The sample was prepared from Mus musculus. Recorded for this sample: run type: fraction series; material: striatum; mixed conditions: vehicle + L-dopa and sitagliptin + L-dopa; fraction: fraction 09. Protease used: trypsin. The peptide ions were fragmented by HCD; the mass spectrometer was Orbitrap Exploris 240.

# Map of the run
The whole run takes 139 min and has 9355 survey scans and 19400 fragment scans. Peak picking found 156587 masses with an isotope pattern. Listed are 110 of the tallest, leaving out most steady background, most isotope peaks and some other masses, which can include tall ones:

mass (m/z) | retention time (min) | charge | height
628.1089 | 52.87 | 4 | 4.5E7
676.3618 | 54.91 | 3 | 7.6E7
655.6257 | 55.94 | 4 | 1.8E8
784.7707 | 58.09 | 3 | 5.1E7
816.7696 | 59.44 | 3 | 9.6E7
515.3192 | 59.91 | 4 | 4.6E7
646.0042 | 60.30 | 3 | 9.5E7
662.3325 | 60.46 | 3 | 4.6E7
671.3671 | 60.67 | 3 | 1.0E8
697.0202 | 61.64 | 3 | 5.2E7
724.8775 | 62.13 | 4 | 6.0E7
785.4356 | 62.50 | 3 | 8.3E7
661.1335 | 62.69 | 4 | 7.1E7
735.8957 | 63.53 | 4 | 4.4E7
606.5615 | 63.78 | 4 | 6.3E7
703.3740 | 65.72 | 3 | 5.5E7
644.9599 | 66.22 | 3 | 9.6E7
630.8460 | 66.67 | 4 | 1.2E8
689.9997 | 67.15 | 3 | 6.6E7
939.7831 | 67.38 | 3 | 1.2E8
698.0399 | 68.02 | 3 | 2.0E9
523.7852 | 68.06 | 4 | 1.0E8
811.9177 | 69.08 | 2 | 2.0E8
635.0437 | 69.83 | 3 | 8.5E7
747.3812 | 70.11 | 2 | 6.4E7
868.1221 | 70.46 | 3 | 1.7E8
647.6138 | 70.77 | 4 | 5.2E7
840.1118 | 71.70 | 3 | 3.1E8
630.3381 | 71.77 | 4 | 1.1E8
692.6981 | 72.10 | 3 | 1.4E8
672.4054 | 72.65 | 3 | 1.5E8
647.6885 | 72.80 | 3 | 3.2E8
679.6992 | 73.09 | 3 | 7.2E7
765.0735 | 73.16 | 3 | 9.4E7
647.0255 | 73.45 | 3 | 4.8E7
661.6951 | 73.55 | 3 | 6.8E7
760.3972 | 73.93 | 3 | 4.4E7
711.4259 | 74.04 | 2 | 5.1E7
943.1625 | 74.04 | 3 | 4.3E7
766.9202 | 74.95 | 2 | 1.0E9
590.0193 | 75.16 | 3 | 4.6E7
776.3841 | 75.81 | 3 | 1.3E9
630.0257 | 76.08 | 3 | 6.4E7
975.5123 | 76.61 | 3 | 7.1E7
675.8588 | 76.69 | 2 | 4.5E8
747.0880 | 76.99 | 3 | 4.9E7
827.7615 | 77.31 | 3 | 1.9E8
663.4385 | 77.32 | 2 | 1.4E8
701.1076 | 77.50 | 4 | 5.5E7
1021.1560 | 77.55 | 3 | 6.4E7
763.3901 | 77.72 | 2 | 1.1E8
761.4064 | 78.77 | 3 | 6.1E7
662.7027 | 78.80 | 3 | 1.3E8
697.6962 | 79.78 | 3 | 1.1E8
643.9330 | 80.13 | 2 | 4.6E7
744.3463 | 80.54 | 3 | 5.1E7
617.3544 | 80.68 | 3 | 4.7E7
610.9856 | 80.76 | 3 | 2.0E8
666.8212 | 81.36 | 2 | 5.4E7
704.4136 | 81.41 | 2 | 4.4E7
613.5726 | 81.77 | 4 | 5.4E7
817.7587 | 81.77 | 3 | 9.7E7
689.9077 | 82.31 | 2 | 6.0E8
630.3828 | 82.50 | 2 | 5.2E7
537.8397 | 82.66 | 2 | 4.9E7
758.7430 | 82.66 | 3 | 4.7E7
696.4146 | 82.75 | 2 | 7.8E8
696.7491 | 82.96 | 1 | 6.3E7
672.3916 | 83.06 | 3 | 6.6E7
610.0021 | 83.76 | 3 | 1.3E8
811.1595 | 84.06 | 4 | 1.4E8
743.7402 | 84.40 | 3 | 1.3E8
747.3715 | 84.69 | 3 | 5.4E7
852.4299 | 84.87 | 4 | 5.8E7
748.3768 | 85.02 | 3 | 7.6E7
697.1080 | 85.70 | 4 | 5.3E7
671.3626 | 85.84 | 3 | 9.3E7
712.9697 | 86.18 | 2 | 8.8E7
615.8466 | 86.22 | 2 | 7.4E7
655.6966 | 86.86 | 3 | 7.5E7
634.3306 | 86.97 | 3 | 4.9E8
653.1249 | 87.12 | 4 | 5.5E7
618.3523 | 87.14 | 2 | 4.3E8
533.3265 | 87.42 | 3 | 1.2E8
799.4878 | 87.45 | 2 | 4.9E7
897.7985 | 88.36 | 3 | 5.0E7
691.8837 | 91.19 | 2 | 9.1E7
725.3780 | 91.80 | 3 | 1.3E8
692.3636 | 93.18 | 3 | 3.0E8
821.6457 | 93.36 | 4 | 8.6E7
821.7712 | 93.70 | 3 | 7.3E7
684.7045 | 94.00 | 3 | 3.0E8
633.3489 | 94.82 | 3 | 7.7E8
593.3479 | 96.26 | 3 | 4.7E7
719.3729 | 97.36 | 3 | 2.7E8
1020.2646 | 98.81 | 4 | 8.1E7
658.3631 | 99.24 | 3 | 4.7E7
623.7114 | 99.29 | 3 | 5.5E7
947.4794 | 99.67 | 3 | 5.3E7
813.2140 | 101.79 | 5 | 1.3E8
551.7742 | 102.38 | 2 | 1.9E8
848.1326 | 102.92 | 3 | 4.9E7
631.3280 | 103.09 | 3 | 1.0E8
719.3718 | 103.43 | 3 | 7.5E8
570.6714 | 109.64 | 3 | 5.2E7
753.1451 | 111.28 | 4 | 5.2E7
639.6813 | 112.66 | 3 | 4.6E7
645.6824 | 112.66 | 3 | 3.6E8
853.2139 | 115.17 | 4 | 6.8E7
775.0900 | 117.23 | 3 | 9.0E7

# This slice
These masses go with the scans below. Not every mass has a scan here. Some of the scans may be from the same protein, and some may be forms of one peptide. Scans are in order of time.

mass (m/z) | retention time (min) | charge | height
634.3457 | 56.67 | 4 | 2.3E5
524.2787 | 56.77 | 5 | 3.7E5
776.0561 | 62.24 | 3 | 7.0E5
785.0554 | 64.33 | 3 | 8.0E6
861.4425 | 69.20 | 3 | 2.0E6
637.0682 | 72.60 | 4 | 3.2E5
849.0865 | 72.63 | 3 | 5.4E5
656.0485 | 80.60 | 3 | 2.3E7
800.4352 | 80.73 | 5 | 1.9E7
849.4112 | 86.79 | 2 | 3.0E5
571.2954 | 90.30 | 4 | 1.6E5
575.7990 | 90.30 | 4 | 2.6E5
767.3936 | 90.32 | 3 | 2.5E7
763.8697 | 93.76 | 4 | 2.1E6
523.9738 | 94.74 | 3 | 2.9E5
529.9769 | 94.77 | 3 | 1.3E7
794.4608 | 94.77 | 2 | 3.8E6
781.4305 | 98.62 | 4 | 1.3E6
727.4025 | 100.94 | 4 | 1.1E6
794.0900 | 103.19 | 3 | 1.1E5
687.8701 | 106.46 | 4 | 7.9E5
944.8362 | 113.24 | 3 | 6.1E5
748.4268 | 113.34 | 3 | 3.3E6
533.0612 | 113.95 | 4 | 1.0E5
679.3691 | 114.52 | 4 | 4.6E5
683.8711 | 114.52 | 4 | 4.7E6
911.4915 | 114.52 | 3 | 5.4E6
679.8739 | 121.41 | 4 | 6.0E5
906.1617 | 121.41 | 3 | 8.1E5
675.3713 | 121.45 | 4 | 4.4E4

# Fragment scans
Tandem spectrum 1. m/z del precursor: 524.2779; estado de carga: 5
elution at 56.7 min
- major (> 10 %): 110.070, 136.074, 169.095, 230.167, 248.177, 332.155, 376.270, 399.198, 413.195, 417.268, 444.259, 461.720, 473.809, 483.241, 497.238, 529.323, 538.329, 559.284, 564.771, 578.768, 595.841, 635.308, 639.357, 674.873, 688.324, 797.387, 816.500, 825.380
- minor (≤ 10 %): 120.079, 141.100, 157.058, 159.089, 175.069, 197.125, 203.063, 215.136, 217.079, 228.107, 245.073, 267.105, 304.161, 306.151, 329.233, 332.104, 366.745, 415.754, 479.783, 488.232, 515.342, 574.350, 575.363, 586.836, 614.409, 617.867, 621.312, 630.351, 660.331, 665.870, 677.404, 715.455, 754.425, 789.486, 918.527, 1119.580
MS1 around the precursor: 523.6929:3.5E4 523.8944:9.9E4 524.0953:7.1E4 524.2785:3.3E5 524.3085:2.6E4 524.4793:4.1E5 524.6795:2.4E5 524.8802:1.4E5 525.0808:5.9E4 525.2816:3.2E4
Hits:
1. (+229.16)-VN(+0.98)DEHPAYLASDEITTVRK(+229.16): 0.99
Assigned peaks:
- 110.070: imm H
- 136.074: imm Y
- 141.100: int. PA-CO
- 169.095: int. PA
- 175.069: int. SD-CO
- 197.125: int. IT-H2O
- 203.063: int. SD
- 215.136: int. IT
- 217.079: int. DE-CO
- 230.167: tag ion
- 245.073: int. DE
- 267.105: int. EH
- 306.151: int. HPA
- 329.233: b1
- 332.104: int. SDE
- 332.155: int. PAY
- 366.745: y4++
- 376.270: y1
- 413.195: b5++
- 417.268: y5++
- 444.259: b2
- 461.720: b6++
- 473.809: y6++
- 488.232: b7-H2O++
- 497.238: b7++
- 515.342: y2-NH3
- 529.323: y7-H2O++
- 538.329: y7++
- 559.284: b3
- 578.768: b8++
- 586.836: y8-H2O++
- 595.841: y8++
- 614.409: y3-NH3
- 630.351: y9-H2O++
- 635.308: b9++
- 639.357: y9++
- 660.331: a4
- 665.870: y10-H2O++
- 674.873: y10++
- 688.324: b4
- 715.455: y4-NH3
- 797.387: a5
- 816.500: y5-NH3
- 825.380: b5

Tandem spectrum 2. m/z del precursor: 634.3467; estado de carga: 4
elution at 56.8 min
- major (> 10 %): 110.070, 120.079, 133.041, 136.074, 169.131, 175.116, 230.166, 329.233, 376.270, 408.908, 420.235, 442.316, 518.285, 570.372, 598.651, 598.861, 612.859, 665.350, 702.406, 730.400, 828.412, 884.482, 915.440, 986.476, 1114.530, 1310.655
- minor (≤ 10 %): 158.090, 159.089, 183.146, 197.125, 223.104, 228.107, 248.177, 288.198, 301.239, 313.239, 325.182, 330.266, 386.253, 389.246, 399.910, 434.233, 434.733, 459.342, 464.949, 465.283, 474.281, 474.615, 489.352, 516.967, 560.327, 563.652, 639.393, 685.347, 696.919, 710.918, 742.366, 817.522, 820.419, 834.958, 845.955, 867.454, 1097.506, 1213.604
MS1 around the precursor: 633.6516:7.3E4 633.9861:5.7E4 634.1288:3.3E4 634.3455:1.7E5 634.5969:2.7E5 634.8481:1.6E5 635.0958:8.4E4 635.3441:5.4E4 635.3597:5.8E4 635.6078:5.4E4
Hits:
1. (+229.16)-VLQC(+57.02)HK(+229.16)PVQASYFETLR: 0.99
Assigned peaks:
- 110.070: imm H
- 120.079: imm F
- 133.041: imm C(cam)
- 136.074: imm Y
- 158.090: y1-NH3
- 169.131: int. PV-CO
- 175.116: y1
- 197.125: int. PV
- 230.166: tag ion
- 288.198: y2
- 301.239: a1
- 325.182: int. PVQ
- 329.233: b1
- 389.246: y3
- 408.908: b6+++
- 434.233: b5++
- 442.316: b2
- 474.281: b8+++
- 474.615: b8+++ isotope
- 516.967: b9+++
- 518.285: y4
- 570.372: b3
- 612.859: b6++
- 665.350: y5
- 702.406: b8-NH3++
- 710.918: b8++
- 730.400: b4
- 828.412: y6
- 867.454: b5
- 915.440: y7
- 986.476: y8
- 1097.506: y9-NH3
- 1114.530: y9
- 1213.604: y10
- 1310.655: y11

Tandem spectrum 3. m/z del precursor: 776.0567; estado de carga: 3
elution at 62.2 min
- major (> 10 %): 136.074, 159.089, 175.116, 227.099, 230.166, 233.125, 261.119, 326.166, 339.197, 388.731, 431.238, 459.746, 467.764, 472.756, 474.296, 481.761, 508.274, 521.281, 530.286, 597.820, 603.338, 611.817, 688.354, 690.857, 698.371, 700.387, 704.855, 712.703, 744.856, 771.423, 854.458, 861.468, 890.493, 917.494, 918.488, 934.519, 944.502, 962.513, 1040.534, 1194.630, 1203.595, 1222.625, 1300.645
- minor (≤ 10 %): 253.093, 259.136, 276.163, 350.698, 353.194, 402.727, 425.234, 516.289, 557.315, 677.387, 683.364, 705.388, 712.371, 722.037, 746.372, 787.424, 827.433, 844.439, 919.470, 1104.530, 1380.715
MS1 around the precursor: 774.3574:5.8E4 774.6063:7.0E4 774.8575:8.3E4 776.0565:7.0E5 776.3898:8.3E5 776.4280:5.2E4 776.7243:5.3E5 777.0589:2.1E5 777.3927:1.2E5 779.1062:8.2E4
Hits:
1. (+229.16)-RSTMVGTPYWM(+15.99)APEVVTR: 0.99
Assigned peaks:
- 136.074: imm Y
- 159.089: imm W
- 175.116: y1
- 227.099: int. PE
- 230.166: tag ion
- 233.125: int. PY-CO
- 259.136: y2-NH3
- 261.119: int. PY
- 276.163: y2
- 326.166: int. PEV
- 350.698: y6++
- 353.194: b4++
- 402.727: b5++
- 425.234: int. PEVV
- 431.238: b6++
- 472.756: b7-H2O++
- 474.296: y4
- 481.761: b7++
- 521.281: b8-H2O++
- 530.286: b8++
- 557.315: b3-NH3
- 603.338: y5
- 611.817: b9++
- 683.364: y6-NH3
- 688.354: b4-NH3
- 700.387: y6
- 704.855: b10++
- 771.423: y7
- 787.424: b5-NH3
- 844.439: b6-NH3
- 854.458: y8-CH4SO
- 861.468: b6
- 934.519: a7
- 944.502: b7-H2O
- 962.513: b7
- 1040.534: y9-CH4SO
- 1104.530: y9
- 1194.630: a9
- 1203.595: y10-CH4SO
- 1222.625: b9
- 1300.645: y11-CH4SO

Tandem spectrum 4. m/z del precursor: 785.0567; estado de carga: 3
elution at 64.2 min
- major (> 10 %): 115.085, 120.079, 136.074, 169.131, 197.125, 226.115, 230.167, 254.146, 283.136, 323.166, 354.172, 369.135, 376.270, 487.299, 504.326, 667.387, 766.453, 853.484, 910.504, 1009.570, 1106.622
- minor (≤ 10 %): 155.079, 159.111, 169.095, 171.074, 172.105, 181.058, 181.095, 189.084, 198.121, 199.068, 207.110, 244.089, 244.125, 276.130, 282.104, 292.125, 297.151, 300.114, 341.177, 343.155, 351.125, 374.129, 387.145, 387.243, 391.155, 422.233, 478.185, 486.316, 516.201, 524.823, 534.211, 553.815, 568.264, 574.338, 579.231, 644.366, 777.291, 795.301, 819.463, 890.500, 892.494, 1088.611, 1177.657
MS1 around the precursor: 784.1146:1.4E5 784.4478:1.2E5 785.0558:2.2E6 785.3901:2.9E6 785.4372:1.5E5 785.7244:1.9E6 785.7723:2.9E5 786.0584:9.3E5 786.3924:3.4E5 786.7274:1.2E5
Hits:
1. ESTSFQDVGPQAPVGSVYQK(+229.16): 0.99
Assigned peaks:
- 120.079: imm F
- 136.074: imm Y
- 155.079: int. GP
- 169.095: int. AP
- 169.131: int. PV-CO
- 189.084: a2
- 197.125: int. PV
- 198.121: int. PQ-CO
- 199.068: b2-H2O
- 226.115: int. PQ
- 230.167: tag ion
- 244.089: int. QD
- 244.125: int. VGS
- 254.146: int. VGP
- 276.130: int. FQ
- 283.136: int. GPQ
- 292.125: int. YQ
- 297.151: int. PQA
- 300.114: b3-H2O
- 341.177: int. PVGS
- 343.155: int. QDV
- 354.172: int. GPQA
- 376.270: y1
- 387.145: b4-H2O
- 391.155: int. FQD
- 478.185: int. SFQD
- 486.316: y2-H2O
- 487.299: y2-NH3
- 504.326: y2
- 534.211: b5-H2O
- 553.815: y8++
- 667.387: y3
- 766.453: y4
- 777.291: b7-H2O
- 795.301: b7
- 853.484: y5
- 892.494: y6-H2O
- 910.504: y6
- 1009.570: y7
- 1088.611: y8-H2O
- 1106.622: y8
- 1177.657: y9

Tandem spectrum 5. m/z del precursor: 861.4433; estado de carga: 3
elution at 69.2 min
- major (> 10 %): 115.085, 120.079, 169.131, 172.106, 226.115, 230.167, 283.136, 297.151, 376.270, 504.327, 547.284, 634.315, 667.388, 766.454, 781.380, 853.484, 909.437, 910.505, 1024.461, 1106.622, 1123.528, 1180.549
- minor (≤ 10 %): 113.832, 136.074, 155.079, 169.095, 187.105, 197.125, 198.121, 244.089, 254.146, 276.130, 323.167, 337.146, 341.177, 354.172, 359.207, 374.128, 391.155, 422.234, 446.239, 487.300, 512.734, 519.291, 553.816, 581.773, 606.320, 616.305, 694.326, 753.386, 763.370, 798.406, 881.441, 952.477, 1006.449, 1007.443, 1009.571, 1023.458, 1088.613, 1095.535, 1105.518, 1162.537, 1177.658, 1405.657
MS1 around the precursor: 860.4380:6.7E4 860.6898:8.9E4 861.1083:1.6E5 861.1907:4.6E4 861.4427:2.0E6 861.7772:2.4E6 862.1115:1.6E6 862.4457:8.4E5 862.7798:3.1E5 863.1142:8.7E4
Relative to scan 4, this peptide measures about 229.16 Da heavier. The peaks in common include scan 4's y3, y4, y5, y6, y7, y8, y8++ and y9. Shifted by that mass: that scan's b7 to 1024.461.
Hits:
1. (+229.16)-ESTSFQDVGPQAPVGSVYQK(+229.16): 0.99
Assigned peaks:
- 120.079: imm F
- 136.074: imm Y
- 155.079: int. GP
- 169.095: int. AP
- 169.131: int. PV-CO
- 187.105: int. SV
- 197.125: int. PV
- 198.121: int. PQ-CO
- 226.115: int. PQ
- 230.167: tag ion
- 244.089: int. QD
- 254.146: int. VGP
- 276.130: int. FQ
- 283.136: int. GPQ
- 297.151: int. PQA
- 341.177: int. PVGS
- 354.172: int. GPQA
- 359.207: b1
- 376.270: y1
- 391.155: int. FQD
- 446.239: b2
- 487.300: y2-NH3
- 504.327: y2
- 519.291: a3
- 547.284: b3
- 553.816: y8++
- 606.320: a4
- 616.305: b4-H2O
- 634.315: b4
- 667.388: y3
- 753.386: a5
- 763.370: b5-H2O
- 766.454: y4
- 781.380: b5
- 853.484: y5
- 881.441: a6
- 909.437: b6
- 910.505: y6
- 1006.449: b7-H2O
- 1007.443: b7-NH3
- 1009.571: y7
- 1024.461: b7
- 1088.613: y8-H2O
- 1095.535: a8
- 1105.518: b8-H2O
- 1106.622: y8
- 1123.528: b8
- 1162.537: b9-H2O
- 1177.658: y9
- 1180.549: b9
- 1405.657: b11

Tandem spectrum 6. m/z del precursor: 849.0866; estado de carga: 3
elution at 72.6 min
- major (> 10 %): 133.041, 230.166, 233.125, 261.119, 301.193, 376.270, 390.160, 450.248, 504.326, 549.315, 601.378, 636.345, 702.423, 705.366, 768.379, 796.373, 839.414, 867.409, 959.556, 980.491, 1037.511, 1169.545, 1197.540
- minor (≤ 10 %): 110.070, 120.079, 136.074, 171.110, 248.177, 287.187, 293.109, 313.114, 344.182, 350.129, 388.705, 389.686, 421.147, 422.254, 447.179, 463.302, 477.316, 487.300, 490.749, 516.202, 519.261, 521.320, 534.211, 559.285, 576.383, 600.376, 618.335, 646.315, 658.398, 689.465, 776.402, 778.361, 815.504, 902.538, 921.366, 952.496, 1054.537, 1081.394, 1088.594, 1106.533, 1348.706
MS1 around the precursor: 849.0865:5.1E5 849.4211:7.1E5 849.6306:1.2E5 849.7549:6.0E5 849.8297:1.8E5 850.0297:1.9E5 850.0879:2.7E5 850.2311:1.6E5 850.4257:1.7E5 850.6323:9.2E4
Hits:
1. (+229.16)-GYVSC(+57.02)ALGC(+57.02)PYEGSITPQK(+229.16): 0.99
Assigned peaks:
- 133.041: imm C(cam)
- 136.074: imm Y
- 171.110: int. LG
- 230.166: tag ion
- 233.125: int. PY-CO
- 261.119: int. PY
- 287.187: b1
- 293.109: int. YE
- 301.193: y3++
- 350.129: int. YEG
- 376.270: y1
- 390.160: int. PYE
- 421.147: int. C(+57.02)PY
- 422.254: a2
- 447.179: int. PYEG
- 450.248: b2
- 487.300: y2-NH3
- 504.326: y2
- 521.320: a3
- 534.211: int. PYEGS
- 549.315: b3
- 601.378: y3
- 618.335: b4-H2O
- 636.345: b4
- 702.423: y4
- 768.379: a5
- 778.361: b5-H2O
- 796.373: b5
- 815.504: y5
- 839.414: a6
- 867.409: b6
- 902.538: y6
- 952.496: a7
- 959.556: y7
- 980.491: b7
- 1037.511: b8
- 1088.594: y8
- 1169.545: a9
- 1197.540: b9
- 1348.706: y10

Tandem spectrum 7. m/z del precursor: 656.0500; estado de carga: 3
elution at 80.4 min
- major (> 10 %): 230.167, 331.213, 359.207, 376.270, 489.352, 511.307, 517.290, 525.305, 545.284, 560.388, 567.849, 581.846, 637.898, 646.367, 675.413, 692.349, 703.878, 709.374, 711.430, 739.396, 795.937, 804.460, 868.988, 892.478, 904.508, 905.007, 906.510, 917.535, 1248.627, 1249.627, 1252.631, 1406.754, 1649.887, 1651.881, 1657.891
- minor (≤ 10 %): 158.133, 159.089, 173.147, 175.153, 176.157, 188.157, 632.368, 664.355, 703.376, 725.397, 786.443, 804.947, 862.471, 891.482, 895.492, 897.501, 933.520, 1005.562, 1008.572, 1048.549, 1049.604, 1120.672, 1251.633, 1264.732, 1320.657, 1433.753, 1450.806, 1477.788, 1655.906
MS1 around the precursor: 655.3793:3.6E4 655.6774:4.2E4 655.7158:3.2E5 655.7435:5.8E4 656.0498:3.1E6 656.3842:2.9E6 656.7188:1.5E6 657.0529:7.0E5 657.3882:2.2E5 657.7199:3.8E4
Hits:
1. (+229.16)-EWFK(+229.16)IEDAIK(+229.16): 0.99
Assigned peaks:
- 159.089: imm W
- 230.167: tag ion
- 331.213: a1
- 359.207: b1
- 376.270: y1
- 489.352: y2
- 517.290: a2
- 525.305: b4++
- 545.284: b2
- 560.388: y3
- 581.846: b5++
- 637.898: y7++
- 646.367: b6++
- 664.355: a3
- 675.413: y4
- 692.349: b3
- 703.878: b7++
- 711.430: y8++
- 739.396: b8++
- 786.443: y5-H2O
- 795.937: b9++
- 804.460: y5
- 917.535: y6
- 1049.604: b4
- 1406.754: b7
- 1477.788: b8

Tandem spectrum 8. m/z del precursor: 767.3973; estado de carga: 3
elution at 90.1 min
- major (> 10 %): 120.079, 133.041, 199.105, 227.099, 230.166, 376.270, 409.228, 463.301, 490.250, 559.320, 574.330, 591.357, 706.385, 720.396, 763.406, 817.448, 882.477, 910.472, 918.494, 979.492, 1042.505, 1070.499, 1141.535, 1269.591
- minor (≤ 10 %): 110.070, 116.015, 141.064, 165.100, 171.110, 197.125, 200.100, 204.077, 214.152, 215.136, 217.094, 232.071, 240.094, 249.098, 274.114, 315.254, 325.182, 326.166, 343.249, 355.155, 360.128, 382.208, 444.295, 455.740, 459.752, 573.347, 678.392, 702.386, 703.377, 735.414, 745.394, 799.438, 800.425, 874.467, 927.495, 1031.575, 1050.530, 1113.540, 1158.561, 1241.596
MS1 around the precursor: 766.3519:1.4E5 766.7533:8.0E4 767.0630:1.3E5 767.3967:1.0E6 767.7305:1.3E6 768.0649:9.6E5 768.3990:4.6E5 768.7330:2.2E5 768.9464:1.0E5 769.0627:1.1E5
Hits:
1. (+229.16)-LTDFGFC(+57.02)AQITPEQSK(+229.16): 0.99
Assigned peaks:
- 120.079: imm F
- 133.041: imm C(cam)
- 171.110: int. TP-CO
- 197.125: int. IT-H2O
- 199.105: int. TP
- 200.100: int. AQ
- 204.077: int. C(+57.02)A-CO
- 215.136: int. IT
- 227.099: int. PE
- 230.166: tag ion
- 232.071: int. C(+57.02)A
- 315.254: a1
- 343.249: b1
- 355.155: int. PEQ
- 360.128: int. C(+57.02)AQ
- 376.270: y1
- 409.228: y5++
- 444.295: b2
- 459.752: y6++
- 463.301: y2
- 559.320: b3
- 573.347: y3-H2O
- 574.330: y3-NH3
- 591.357: y3
- 678.392: a4
- 702.386: y4-H2O
- 703.377: y4-NH3
- 706.385: b4
- 720.396: y4
- 735.414: a5
- 745.394: b5-H2O
- 763.406: b5
- 799.438: y5-H2O
- 800.425: y5-NH3
- 817.448: y5
- 882.477: a6
- 910.472: b6
- 918.494: y6
- 1031.575: y7
- 1042.505: a7
- 1070.499: b7
- 1113.540: a8
- 1141.535: b8
- 1241.596: a9
- 1269.591: b9

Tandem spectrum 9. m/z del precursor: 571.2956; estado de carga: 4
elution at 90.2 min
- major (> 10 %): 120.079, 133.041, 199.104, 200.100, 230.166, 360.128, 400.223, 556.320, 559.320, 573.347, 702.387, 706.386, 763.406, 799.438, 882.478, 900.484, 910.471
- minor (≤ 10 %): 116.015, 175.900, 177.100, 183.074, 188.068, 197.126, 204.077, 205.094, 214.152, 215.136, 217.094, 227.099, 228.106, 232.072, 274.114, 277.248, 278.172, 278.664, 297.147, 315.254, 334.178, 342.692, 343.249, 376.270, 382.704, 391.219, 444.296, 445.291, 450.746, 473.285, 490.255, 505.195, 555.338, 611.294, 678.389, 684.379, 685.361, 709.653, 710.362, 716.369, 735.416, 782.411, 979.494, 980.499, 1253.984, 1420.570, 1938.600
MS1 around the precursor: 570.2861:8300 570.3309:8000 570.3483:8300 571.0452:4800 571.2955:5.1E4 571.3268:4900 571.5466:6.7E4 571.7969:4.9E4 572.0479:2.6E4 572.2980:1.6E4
Relative to scan 8, the neutral mass is about 18.02 Da lighter. Recurring here: scan 8's b1, b2, b3, b4, b5, b6 and y1. Moved by the same mass, divided by the ion's charge: scan 8's y2 to 445.291, y3 to 573.347, y4 to 702.387, y5 to 799.438, y5++ to 400.223.
Hits:
1. (+229.16)-LTDFGFC(+57.02)AQITPEQS(-18.01)K(+229.16): 0.90
Assigned peaks:
- 120.079: imm F
- 133.041: imm C(cam)
- 177.100: int. FG-CO
- 197.126: int. IT-H2O
- 199.104: int. TP
- 200.100: int. AQ
- 204.077: int. C(+57.02)A-CO
- 205.094: int. FG
- 215.136: int. IT
- 227.099: int. PE
- 230.166: tag ion
- 232.072: int. C(+57.02)A
- 278.172: y3-H2O++
- 278.664: y3-NH3++
- 315.254: a1
- 342.692: y4-H2O++
- 343.249: b1
- 360.128: int. C(+57.02)AQ
- 376.270: y1
- 391.219: y5-H2O++
- 400.223: y5++
- 444.296: b2
- 445.291: y2
- 450.746: y6++
- 555.338: y3-H2O
- 556.320: y3-NH3
- 559.320: b3
- 573.347: y3
- 678.389: a4
- 684.379: y4-H2O
- 685.361: y4-NH3
- 702.387: y4
- 706.386: b4
- 735.416: a5
- 763.406: b5
- 782.411: y5-NH3
- 799.438: y5
- 882.478: y6-H2O
- 900.484: y6
- 910.471: b6

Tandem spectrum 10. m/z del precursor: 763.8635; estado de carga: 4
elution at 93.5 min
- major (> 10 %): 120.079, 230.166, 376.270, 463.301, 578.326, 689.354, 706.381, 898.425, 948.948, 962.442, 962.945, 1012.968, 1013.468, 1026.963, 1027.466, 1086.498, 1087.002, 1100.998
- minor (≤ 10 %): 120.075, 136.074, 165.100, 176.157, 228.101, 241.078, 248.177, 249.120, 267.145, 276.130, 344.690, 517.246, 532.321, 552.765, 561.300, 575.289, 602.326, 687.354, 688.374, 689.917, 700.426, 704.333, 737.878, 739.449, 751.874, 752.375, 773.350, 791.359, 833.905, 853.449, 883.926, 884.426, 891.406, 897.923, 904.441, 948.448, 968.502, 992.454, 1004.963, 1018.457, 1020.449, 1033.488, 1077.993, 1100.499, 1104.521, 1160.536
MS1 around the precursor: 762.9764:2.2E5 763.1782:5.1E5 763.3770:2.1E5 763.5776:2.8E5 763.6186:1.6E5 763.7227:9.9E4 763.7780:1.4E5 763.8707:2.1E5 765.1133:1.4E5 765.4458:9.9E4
Hits:
1. (+229.16)-GNSSESIEAIREYEEEFFQN(+0.98)SK(+229.16): 0.99
Assigned peaks:
- 120.079: imm F
- 136.074: imm Y
- 230.166: tag ion
- 276.130: int. FQ
- 344.690: y4-H2O++
- 376.270: y1
- 463.301: y2
- 561.300: y3-NH3
- 575.289: b4
- 578.326: y3
- 687.354: b11++
- 688.374: y4-H2O
- 689.354: y4-NH3
- 704.333: b5
- 706.381: y4
- 751.874: b12++
- 752.375: b12++ isotope
- 773.350: b6-H2O
- 791.359: b6
- 853.449: y5
- 897.923: b14++
- 898.425: b14++ isotope
- 904.441: b7
- 962.442: b15++
- 962.945: b15++ isotope
- 1018.457: b16-NH3++
- 1026.963: b16++
- 1027.466: b16++ isotope
- 1033.488: b8
- 1100.499: b17++
- 1100.998: b17++ isotope
- 1104.521: b9

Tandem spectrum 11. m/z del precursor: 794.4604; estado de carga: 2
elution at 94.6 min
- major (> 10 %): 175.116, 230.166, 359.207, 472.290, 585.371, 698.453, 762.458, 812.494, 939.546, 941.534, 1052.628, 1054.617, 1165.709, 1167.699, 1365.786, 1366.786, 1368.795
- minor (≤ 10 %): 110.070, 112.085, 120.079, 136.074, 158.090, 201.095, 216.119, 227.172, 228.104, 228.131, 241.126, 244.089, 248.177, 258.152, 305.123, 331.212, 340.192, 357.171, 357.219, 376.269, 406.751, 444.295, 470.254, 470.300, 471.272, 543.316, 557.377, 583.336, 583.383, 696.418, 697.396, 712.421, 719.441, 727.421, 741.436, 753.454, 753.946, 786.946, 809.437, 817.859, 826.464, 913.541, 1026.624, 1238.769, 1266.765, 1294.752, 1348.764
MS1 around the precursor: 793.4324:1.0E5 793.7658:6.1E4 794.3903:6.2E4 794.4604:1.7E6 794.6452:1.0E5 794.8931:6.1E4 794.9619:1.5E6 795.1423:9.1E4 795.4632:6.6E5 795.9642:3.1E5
Hits:
1. (+229.16)-ELIINEILVM(+15.99)R: 0.99
Assigned peaks:
- 112.085: imm R-NH3
- 158.090: y1-NH3
- 175.116: y1
- 230.166: tag ion
- 258.152: y2-CH4SO
- 305.123: y2-NH3
- 331.212: a1
- 357.171: int. INE
- 357.219: y3-CH4SO
- 359.207: b1
- 444.295: a2
- 470.254: int. IINE
- 470.300: y4-CH4SO
- 472.290: b2
- 557.377: a3
- 583.383: y5-CH4SO
- 585.371: b3
- 698.453: b4
- 712.421: y6-CH4SO
- 762.458: parent-CH4SO++
- 812.494: b5
- 826.464: y7-CH4SO
- 913.541: a6
- 939.546: y8-CH4SO
- 941.534: b6
- 1026.624: a7
- 1052.628: y9-CH4SO
- 1054.617: b7
- 1165.709: y10-CH4SO
- 1167.699: b8
- 1238.769: a9
- 1266.765: b9

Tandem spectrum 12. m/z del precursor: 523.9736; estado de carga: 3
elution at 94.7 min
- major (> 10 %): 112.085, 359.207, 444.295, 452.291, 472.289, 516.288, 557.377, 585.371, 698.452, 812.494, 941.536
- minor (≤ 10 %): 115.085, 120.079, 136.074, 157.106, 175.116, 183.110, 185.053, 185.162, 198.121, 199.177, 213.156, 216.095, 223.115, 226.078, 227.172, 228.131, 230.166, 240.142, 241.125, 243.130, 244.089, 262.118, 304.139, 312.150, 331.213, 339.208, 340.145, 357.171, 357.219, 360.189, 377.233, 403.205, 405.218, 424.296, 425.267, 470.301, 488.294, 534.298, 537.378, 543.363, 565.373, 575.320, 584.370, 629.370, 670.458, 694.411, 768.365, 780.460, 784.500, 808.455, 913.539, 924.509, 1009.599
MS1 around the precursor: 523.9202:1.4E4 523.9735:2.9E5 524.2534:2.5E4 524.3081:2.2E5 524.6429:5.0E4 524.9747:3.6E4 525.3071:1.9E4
Hits: no peptide assigned

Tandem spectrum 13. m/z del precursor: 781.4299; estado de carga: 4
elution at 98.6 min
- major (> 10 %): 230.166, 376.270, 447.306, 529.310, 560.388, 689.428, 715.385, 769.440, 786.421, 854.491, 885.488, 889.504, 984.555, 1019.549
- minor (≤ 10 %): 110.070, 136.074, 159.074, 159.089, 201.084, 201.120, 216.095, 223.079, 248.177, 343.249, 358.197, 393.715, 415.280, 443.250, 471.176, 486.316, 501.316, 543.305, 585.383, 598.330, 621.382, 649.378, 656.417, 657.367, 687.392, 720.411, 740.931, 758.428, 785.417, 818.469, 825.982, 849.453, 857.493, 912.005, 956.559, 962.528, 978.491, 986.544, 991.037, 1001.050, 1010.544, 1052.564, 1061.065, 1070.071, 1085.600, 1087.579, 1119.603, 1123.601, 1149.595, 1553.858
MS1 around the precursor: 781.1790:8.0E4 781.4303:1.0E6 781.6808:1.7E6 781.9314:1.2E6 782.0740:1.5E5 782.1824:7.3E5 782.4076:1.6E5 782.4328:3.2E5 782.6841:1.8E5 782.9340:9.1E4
Hits:
1. (+229.16)-LGEWAVVTGGTDGIGK(+229.16)AYAEELAK(+229.16): 0.99
Assigned peaks:
- 136.074: imm Y
- 159.074: int. TG
- 159.089: imm W
- 201.084: int. AE
- 201.120: int. VT
- 216.095: int. TGG
- 230.166: tag ion
- 343.249: b1
- 376.270: y1
- 415.280: int. GK(+229.16)
- 447.306: y2
- 486.316: int. GK(+229.16)A
- 501.316: a3
- 529.310: b3
- 560.388: y3
- 585.383: int. GIGK(+229.16)
- 649.378: int. GK(+229.16)AY
- 687.392: a4
- 689.428: y4
- 715.385: b4
- 740.931: y9++
- 758.428: a5
- 769.440: y10++
- 786.421: b5
- 818.469: y5
- 825.982: y11++
- 854.491: y12++
- 857.493: a6
- 885.488: b6
- 889.504: y6
- 912.005: y13++
- 956.559: a7
- 962.528: y14++
- 984.555: b7
- 991.037: y15++
- 1010.544: y16-H2O++
- 1019.549: y16++
- 1052.564: y7
- 1061.065: y17-H2O++
- 1070.071: y17++
- 1085.600: b8
- 1119.603: y18++
- 1123.601: y8

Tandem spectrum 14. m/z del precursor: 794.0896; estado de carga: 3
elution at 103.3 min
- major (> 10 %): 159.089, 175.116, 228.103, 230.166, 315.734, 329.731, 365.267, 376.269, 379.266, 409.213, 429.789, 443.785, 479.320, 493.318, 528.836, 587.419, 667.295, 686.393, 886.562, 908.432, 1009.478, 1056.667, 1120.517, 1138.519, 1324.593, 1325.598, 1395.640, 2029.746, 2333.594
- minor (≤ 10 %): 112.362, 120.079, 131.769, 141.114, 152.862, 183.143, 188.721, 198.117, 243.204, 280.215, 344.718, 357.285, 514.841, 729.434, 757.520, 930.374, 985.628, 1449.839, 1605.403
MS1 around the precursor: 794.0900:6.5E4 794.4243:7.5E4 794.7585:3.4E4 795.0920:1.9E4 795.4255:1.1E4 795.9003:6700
Hits:
1. (+229.16)-K(+229.16)AVEVAWETLQEEFSR: 0.99
Assigned peaks:
- 120.079: imm F
- 159.089: imm W
- 175.116: y1
- 230.166: tag ion
- 329.731: b2++
- 379.266: b3++
- 409.213: y3
- 443.785: b4++
- 493.318: b5++
- 528.836: b6++
- 587.419: b1
- 667.295: y5
- 686.393: b8++
- 757.520: b3
- 886.562: b4
- 908.432: y7
- 985.628: b5
- 1009.478: y8
- 1056.667: b6
- 1120.517: y9-H2O
- 1138.519: y9
- 1324.593: y10
- 1325.598: y10 isotope
- 1395.640: y11

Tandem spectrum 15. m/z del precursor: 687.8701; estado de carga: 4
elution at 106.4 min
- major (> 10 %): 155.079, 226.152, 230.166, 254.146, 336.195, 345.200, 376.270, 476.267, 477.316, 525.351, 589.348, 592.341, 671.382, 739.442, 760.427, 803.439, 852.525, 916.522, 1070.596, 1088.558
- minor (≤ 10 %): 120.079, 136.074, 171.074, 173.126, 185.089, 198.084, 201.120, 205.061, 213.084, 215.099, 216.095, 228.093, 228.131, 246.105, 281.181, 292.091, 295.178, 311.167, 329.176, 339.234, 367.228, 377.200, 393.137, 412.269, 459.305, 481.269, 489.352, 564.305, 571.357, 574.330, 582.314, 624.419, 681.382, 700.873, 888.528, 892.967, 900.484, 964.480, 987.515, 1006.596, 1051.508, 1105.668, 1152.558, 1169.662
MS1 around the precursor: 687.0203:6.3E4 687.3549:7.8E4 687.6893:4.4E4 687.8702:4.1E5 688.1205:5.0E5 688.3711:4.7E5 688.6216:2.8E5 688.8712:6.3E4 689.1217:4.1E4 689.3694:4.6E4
Hits:
1. (+229.16)-M(+15.99)VLVDLPGVINTVTSGM(+15.99)APDTK(+229.16): 0.99
Assigned peaks:
- 155.079: int. PG
- 173.126: int. TV-CO
- 185.089: int. PD-CO
- 198.084: int. NT-H2O
- 201.120: int. TV
- 205.061: int. GM(+15.99)
- 213.084: int. PD
- 215.099: int. VD
- 216.095: int. NT
- 228.093: int. TSG-H2O
- 228.131: int. IN
- 230.166: tag ion
- 246.105: int. TSG
- 254.146: int. PGV
- 292.091: int. SGM(+15.99)
- 311.167: int. INT-H2O
- 329.176: int. INT
- 336.195: y4-H2O++
- 345.200: y4++
- 367.228: int. LPGV
- 376.270: y1
- 377.200: b1
- 393.137: int. TSGM(+15.99)
- 412.269: b2-CH4SO
- 459.305: y2-H2O
- 476.267: b2
- 477.316: y2
- 481.269: int. PGVIN
- 525.351: b3-CH4SO
- 574.330: y3-H2O
- 582.314: int. PGVINT
- 589.348: b3
- 592.341: y3
- 624.419: b4-CH4SO
- 671.382: y4-H2O
- 739.442: b5-CH4SO
- 760.427: y5
- 803.439: b5
- 852.525: b6-CH4SO
- 888.528: a6
- 900.484: y7-CH4SO
- 916.522: b6
- 964.480: y7
- 987.515: y8-CH4SO
- 1006.596: b8-CH4SO
- 1051.508: y8
- 1070.596: b8
- 1088.558: y9-CH4SO
- 1105.668: b9-CH4SO
- 1152.558: y9
- 1169.662: b9

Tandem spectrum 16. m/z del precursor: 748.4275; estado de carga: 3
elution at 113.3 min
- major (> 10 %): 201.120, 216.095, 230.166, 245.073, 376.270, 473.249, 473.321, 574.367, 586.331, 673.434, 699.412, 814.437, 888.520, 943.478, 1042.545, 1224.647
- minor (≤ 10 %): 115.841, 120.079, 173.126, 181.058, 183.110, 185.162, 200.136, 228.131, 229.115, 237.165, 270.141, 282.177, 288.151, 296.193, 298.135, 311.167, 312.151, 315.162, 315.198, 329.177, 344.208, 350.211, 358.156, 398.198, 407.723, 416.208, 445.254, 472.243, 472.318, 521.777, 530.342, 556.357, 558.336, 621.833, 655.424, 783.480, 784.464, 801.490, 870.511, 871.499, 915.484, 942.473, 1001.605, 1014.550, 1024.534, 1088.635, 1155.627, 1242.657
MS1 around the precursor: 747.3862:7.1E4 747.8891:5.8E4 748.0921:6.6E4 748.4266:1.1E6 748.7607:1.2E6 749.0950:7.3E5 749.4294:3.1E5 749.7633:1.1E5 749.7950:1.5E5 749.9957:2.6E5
Hits:
1. (+229.16)-NEILDEVISLSQVTPK(+229.16): 0.99
Assigned peaks:
- 173.126: int. IS-CO
- 183.110: int. IS-H2O
- 200.136: int. QV-CO
- 201.120: int. IS
- 216.095: int. SQ
- 228.131: int. QV
- 229.115: int. LD
- 230.166: tag ion
- 237.165: y2++
- 245.073: int. DE
- 270.141: int. SLS-H2O
- 288.151: int. SLS
- 311.167: int. LSQ-H2O
- 315.162: int. SQV
- 329.177: int. LSQ
- 344.208: b1
- 358.156: int. LDE
- 376.270: y1
- 416.208: int. SLSQ
- 445.254: a2
- 473.249: b2
- 473.321: y2
- 556.357: y3-H2O
- 558.336: a3
- 574.367: y3
- 586.331: b3
- 655.424: y4-H2O
- 673.434: y4
- 699.412: b4
- 783.480: y5-H2O
- 784.464: y5-NH3
- 801.490: y5
- 814.437: b5
- 870.511: y6-H2O
- 871.499: y6-NH3
- 888.520: y6
- 915.484: a6
- 943.478: b6
- 1001.605: y7
- 1014.550: a7
- 1024.534: b7-H2O
- 1042.545: b7
- 1088.635: y8
- 1155.627: b8
- 1224.647: b9-H2O
- 1242.657: b9

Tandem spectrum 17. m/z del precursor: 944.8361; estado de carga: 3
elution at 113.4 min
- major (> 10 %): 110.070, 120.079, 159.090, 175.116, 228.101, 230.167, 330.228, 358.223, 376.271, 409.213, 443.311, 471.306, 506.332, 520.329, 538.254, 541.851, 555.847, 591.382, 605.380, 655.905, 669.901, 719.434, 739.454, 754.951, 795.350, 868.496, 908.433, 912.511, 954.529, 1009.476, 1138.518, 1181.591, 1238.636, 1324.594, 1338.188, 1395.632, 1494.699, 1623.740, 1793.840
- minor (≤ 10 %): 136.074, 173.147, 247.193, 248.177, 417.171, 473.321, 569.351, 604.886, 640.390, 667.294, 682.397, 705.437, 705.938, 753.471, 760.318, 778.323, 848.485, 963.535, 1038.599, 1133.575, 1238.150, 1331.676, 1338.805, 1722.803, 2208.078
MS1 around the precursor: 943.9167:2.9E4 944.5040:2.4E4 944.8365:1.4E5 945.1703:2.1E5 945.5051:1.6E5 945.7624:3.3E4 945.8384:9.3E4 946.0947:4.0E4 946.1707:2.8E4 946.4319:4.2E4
Against scan 14, the neutral mass is about 452.24 Da heavier. The peaks in common include scan 14's y1, y3, y5, y7, y8, y9, y10 and y11. Shifted by that mass, divided by the ion's charge: that scan's b2++ to 555.847 (b6++ here), b3++ to 605.380 (b7++ here), b4 to 1338.805 (b8 here), b4++ to 669.901 (b8++ here), b5++ to 719.434 (b9++ here).
Hits:
1. (+229.16)-QLPNK(+229.16)AVEVAWETLQEEFSR: 0.99
Assigned peaks:
- 120.079: imm F
- 159.090: imm W
- 175.116: y1
- 230.167: tag ion
- 330.228: a1
- 358.223: b1
- 409.213: y3
- 417.171: int. WET
- 443.311: a2
- 471.306: b2
- 520.329: b5++
- 538.254: y4
- 555.847: b6++
- 569.351: int. PNK(+229.16)
- 605.380: b7++
- 640.390: int. PNK(+229.16)A
- 667.294: y5
- 669.901: b8++
- 682.397: b4
- 719.434: b9++
- 739.454: int. PNK(+229.16)AV
- 754.951: b10++
- 778.323: y6-NH3
- 795.350: y6
- 868.496: int. PNK(+229.16)AVE
- 908.433: y7
- 912.511: b12++
- 954.529: b13-NH3++
- 1009.476: y8
- 1138.518: y9
- 1181.591: y18++
- 1324.594: y10
- 1338.805: b8
- 1395.632: y11
- 1494.699: y12
- 1623.740: y13
- 1722.803: y14
- 1793.840: y15

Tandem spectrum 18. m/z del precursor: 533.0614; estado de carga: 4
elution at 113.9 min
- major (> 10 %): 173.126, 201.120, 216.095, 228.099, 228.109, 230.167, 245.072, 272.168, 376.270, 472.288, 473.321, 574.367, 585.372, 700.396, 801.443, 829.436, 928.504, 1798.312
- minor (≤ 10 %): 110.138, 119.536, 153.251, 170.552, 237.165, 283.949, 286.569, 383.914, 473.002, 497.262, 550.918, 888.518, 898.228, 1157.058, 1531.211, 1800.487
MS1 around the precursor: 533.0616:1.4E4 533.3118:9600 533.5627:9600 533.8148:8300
Against scan 16, this peptide measures about 114.04 Da lighter. Shared peaks include scan 16's y1, y2, y2++, y3 and y6. Shifted by that mass: that scan's b3 to 472.288 (b2 here), b4 to 585.372 (b3 here), b5 to 700.396 (b4 here), b6 to 829.436 (b5 here), b7 to 928.504 (b6 here).
Hits:
1. (+229.16)-EILDEVISLSQVTPK(+229.16): 0.99
Assigned peaks:
- 173.126: int. IS-CO
- 201.120: int. IS
- 216.095: int. SQ
- 230.167: tag ion
- 237.165: y2++
- 245.072: int. DE
- 376.270: y1
- 472.288: b2
- 473.321: y2
- 574.367: y3
- 585.372: b3
- 700.396: b4
- 801.443: a5
- 829.436: b5
- 888.518: y6
- 928.504: b6

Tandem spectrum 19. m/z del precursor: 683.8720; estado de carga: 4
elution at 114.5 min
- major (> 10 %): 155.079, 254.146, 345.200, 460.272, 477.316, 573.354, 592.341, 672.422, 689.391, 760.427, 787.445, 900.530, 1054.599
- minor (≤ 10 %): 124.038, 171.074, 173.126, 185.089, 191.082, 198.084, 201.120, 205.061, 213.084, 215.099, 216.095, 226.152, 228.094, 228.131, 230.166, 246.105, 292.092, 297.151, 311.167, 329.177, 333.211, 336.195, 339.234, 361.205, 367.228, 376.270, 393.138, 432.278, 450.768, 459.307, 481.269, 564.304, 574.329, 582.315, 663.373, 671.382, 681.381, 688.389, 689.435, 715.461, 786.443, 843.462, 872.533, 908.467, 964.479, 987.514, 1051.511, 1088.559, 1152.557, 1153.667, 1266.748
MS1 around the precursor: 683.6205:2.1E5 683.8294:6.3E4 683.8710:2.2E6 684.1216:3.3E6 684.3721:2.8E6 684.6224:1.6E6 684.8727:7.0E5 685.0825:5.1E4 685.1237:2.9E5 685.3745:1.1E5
Against scan 15, this peptide measures about 15.99 Da lighter. Recurring here: scan 15's y1, y2, y3, y4++, y5, y7, y8 and y9. Shifted by that mass: scan 15's b1 to 361.205, b2 to 460.272, b3 to 573.354, b5 to 787.445, b6 to 900.530.
Hits:
1. (+229.16)-MVLVDLPGVINTVTSGM(+15.99)APDTK(+229.16): 0.99
Assigned peaks:
- 155.079: int. PG
- 173.126: int. TV-CO
- 185.089: int. PD-CO
- 198.084: int. NT-H2O
- 201.120: int. TV
- 205.061: int. GM(+15.99)
- 213.084: int. PD
- 215.099: int. VD
- 216.095: int. NT
- 228.094: int. TSG-H2O
- 228.131: int. IN
- 230.166: tag ion
- 246.105: int. TSG
- 254.146: int. PGV
- 292.092: int. SGM(+15.99)
- 311.167: int. INT-H2O
- 329.177: int. INT
- 333.211: a1
- 336.195: y4-H2O++
- 345.200: y4++
- 361.205: b1
- 367.228: int. LPGV
- 376.270: y1
- 393.138: int. TSGM(+15.99)
- 432.278: a2
- 459.307: y2-H2O
- 460.272: b2
- 477.316: y2
- 481.269: int. PGVIN
- 573.354: b3
- 574.329: y3-H2O
- 582.315: int. PGVINT
- 592.341: y3
- 671.382: y4-H2O
- 672.422: b4
- 689.391: y4
- 760.427: y5
- 787.445: b5
- 843.462: y6-CH4SO
- 872.533: a6
- 900.530: b6
- 964.479: y7
- 987.514: y8-CH4SO
- 1051.511: y8
- 1054.599: b8
- 1088.559: y9-CH4SO
- 1152.557: y9
- 1153.667: b9
- 1266.748: b10

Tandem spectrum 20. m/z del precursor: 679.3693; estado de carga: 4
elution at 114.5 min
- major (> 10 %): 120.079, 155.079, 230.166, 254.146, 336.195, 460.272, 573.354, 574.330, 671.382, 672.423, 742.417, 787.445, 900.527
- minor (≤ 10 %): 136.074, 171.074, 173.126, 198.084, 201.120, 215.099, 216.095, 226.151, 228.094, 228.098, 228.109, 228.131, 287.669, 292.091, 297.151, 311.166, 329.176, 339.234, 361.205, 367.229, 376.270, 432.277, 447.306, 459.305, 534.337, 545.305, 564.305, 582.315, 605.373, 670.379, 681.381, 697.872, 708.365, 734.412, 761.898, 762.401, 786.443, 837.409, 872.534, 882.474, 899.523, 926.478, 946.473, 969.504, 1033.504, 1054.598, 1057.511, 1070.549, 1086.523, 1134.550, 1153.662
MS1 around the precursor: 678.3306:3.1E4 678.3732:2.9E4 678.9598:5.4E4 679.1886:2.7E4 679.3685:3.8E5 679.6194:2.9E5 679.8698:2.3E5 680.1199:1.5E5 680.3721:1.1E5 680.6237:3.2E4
Against scan 19, this peptide measures about 18.01 Da lighter. Shared peaks include scan 19's b2, b3, b4, b5, b6, b8, b9 and y1. Moved by the same mass, divided by the ion's charge: that scan's y2 to 459.305, y3 to 574.330, y4 to 671.382, y4++ to 336.195, y5 to 742.417.
Hits:
1. (+229.16)-MVLVDLPGVINTVTSGM(+15.99)APDT(-18.01)K(+229.16): 0.85
Assigned peaks:
- 155.079: int. PG
- 173.126: int. TV-CO
- 198.084: int. NT-H2O
- 201.120: int. TV
- 215.099: int. VD
- 216.095: int. NT
- 228.131: int. IN
- 230.166: tag ion
- 254.146: int. PGV
- 287.669: y3++
- 292.091: int. SGM(+15.99)
- 311.166: int. INT-H2O
- 329.176: int. INT
- 336.195: y4++
- 361.205: b1
- 367.229: int. LPGV
- 376.270: y1
- 432.277: a2
- 459.305: y2
- 460.272: b2
- 573.354: b3
- 574.330: y3
- 582.315: int. PGVINT
- 671.382: y4
- 672.423: b4
- 742.417: y5
- 787.445: b5
- 872.534: a6
- 882.474: y7-CH4SO
- 900.527: b6
- 946.473: y7
- 969.504: y8-CH4SO
- 1033.504: y8
- 1054.598: b8
- 1070.549: y9-CH4SO
- 1134.550: y9
- 1153.662: b9

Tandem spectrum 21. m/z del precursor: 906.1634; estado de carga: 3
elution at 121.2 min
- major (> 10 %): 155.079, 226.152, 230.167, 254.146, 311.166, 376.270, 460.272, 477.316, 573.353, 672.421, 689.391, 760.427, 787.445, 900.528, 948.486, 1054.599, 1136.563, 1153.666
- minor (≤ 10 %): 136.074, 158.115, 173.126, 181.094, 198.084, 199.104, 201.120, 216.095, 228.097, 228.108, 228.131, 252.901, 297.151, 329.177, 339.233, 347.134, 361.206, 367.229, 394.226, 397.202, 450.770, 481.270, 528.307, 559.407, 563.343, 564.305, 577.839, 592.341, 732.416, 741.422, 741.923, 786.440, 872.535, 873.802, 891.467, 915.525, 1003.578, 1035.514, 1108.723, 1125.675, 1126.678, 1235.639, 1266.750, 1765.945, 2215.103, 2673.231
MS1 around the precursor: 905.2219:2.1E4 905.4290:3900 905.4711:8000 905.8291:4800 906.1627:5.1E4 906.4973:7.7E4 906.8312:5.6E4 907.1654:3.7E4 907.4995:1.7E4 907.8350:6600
Compared with scan 19, the neutral mass is about 15.99 Da lighter. Shared peaks include scan 19's b8, b9, b10, y1, y2, y3, y4 and y5. Moved by the same mass: scan 19's y7 to 948.486, y8 to 1035.514, y9 to 1136.563.
Hits:
1. (+229.16)-MVLVDLPGVINTVTSGMAPDTK(+229.16): 0.99
Assigned peaks:
- 155.079: int. PG
- 173.126: int. TV-CO
- 198.084: int. NT-H2O
- 201.120: int. TV
- 216.095: int. NT
- 228.131: int. IN
- 230.167: tag ion
- 254.146: int. PGV
- 311.166: int. INT-H2O
- 329.177: int. INT
- 347.134: int. SGMA
- 361.206: b1
- 367.229: int. LPGV
- 376.270: y1
- 460.272: b2
- 477.316: y2
- 481.270: int. PGVIN
- 573.353: b3
- 592.341: y3
- 672.421: b4
- 689.391: y4
- 760.427: y5
- 787.445: b5
- 872.535: a6
- 891.467: y6
- 900.528: b6
- 948.486: y7
- 1035.514: y8
- 1054.599: b8
- 1125.675: a9
- 1136.563: y9
- 1153.666: b9
- 1235.639: y10
- 1266.750: b10

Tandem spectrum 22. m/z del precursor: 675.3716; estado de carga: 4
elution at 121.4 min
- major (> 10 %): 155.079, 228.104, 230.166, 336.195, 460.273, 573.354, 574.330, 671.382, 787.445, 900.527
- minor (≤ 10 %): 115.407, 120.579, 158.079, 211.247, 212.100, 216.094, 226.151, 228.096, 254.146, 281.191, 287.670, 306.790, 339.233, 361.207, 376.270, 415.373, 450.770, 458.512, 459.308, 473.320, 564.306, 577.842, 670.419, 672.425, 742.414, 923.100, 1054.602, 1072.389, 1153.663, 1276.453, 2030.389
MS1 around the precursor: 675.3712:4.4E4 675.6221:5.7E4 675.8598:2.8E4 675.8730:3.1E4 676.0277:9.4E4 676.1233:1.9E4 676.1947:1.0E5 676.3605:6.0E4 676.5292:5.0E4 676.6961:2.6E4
Against scan 20, the neutral mass is about 15.99 Da lighter. The peaks in common include scan 20's b9, y1, y2, y3, y3++, y4, y4++ and y5.
Hits:
1. (+229.16)-MVLVDLPGVINTVTSGMAPDT(-18.01)K(+229.16): 0.85
Assigned peaks:
- 155.079: int. PG
- 216.094: int. NT
- 230.166: tag ion
- 254.146: int. PGV
- 287.670: y3++
- 336.195: y4++
- 361.207: b1
- 376.270: y1
- 459.308: y2
- 460.273: b2
- 573.354: b3
- 574.330: y3
- 671.382: y4
- 672.425: b4
- 742.414: y5
- 787.445: b5
- 900.527: b6
- 1054.602: b8
- 1153.663: b9

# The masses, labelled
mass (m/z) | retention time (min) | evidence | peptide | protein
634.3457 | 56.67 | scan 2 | (+229.16)-VLQC(+57.02)HK(+229.16)PVQASYFETLR | Nudt3
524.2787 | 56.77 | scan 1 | (+229.16)-VN(+0.98)DEHPAYLASDEITTVRK(+229.16) | Opa1
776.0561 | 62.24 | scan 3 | (+229.16)-RSTMVGTPYWM(+15.99)APEVVTR | Pak1 (or a close relative)
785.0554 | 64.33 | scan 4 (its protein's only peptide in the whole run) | ESTSFQDVGPQAPVGSVYQK(+229.16) | Dbnl (rests on one peptide)
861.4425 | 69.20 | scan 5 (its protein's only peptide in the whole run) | (+229.16)-ESTSFQDVGPQAPVGSVYQK(+229.16) | Dbnl (rests on one peptide)
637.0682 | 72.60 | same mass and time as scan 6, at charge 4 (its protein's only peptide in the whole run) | (+229.16)-GYVSC(+57.02)ALGC(+57.02)PYEGSITPQK(+229.16) | Hmgcll1 (rests on one peptide)
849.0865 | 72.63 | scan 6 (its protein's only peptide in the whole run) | (+229.16)-GYVSC(+57.02)ALGC(+57.02)PYEGSITPQK(+229.16) | Hmgcll1 (rests on one peptide)
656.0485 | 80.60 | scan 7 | (+229.16)-EWFK(+229.16)IEDAIK(+229.16) | Nudt3 (or a close relative)
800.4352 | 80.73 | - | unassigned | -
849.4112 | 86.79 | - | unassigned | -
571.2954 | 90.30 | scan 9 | (+229.16)-LTDFGFC(+57.02)AQITPEQS(-18.01)K(+229.16) | Pak1 (or a close relative)
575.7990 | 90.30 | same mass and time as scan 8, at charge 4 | (+229.16)-LTDFGFC(+57.02)AQITPEQSK(+229.16) | Pak1 (or a close relative)
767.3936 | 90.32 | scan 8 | (+229.16)-LTDFGFC(+57.02)AQITPEQSK(+229.16) | Pak1 (or a close relative)
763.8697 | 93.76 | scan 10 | (+229.16)-GNSSESIEAIREYEEEFFQN(+0.98)SK(+229.16) | Opa1
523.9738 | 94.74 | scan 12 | unassigned | -
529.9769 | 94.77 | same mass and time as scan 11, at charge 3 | (+229.16)-ELIINEILVM(+15.99)R | Pak1 (or a close relative)
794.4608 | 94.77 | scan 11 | (+229.16)-ELIINEILVM(+15.99)R | Pak1 (or a close relative)
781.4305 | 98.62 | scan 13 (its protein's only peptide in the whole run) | (+229.16)-LGEWAVVTGGTDGIGK(+229.16)AYAEELAK(+229.16) | Hsd17b12 (rests on one peptide)
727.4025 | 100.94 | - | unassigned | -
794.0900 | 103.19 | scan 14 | (+229.16)-K(+229.16)AVEVAWETLQEEFSR | Opa1
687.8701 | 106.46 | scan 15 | (+229.16)-M(+15.99)VLVDLPGVINTVTSGM(+15.99)APDTK(+229.16) | Opa1
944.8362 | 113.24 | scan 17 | (+229.16)-QLPNK(+229.16)AVEVAWETLQEEFSR | Opa1
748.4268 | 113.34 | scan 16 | (+229.16)-NEILDEVISLSQVTPK(+229.16) | Opa1
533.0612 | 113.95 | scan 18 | (+229.16)-EILDEVISLSQVTPK(+229.16) | Opa1
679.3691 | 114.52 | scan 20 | (+229.16)-MVLVDLPGVINTVTSGM(+15.99)APDT(-18.01)K(+229.16) | Opa1
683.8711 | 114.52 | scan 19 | (+229.16)-MVLVDLPGVINTVTSGM(+15.99)APDTK(+229.16) | Opa1
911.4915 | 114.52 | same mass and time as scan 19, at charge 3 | (+229.16)-MVLVDLPGVINTVTSGM(+15.99)APDTK(+229.16) | Opa1
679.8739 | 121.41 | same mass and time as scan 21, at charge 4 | (+229.16)-MVLVDLPGVINTVTSGMAPDTK(+229.16) | Opa1
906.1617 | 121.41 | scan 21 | (+229.16)-MVLVDLPGVINTVTSGMAPDTK(+229.16) | Opa1
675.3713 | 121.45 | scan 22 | (+229.16)-MVLVDLPGVINTVTSGMAPDT(-18.01)K(+229.16) | Opa1

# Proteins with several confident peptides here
- Scans 1, 10, 14, 15, 16, 17, 18, 19, 20, 21 and 22: 7 peptides of Dynamin-like GTPase OPA1, mitochondrial (Opa1, P58281). These scans cover residues 394-415, 506-527, 599-614, 664-683 and 801-819 of its 960 residues.
- Scans 2 and 7: 2 peptides of Diphosphoinositol polyphosphate phosphohydrolase 1 (Nudt3, Q9JI46). These scans cover residues 118-144 of its 168 residues. 1 of the peptides could also come from a close relative.
- Scans 3, 8, 9 and 11: 3 peptides of Serine/threonine-protein kinase PAK 1 (Pak1, O88643). These scans cover residues 310-320 and 405-438 of its 545 residues. Each could also come from a close relative.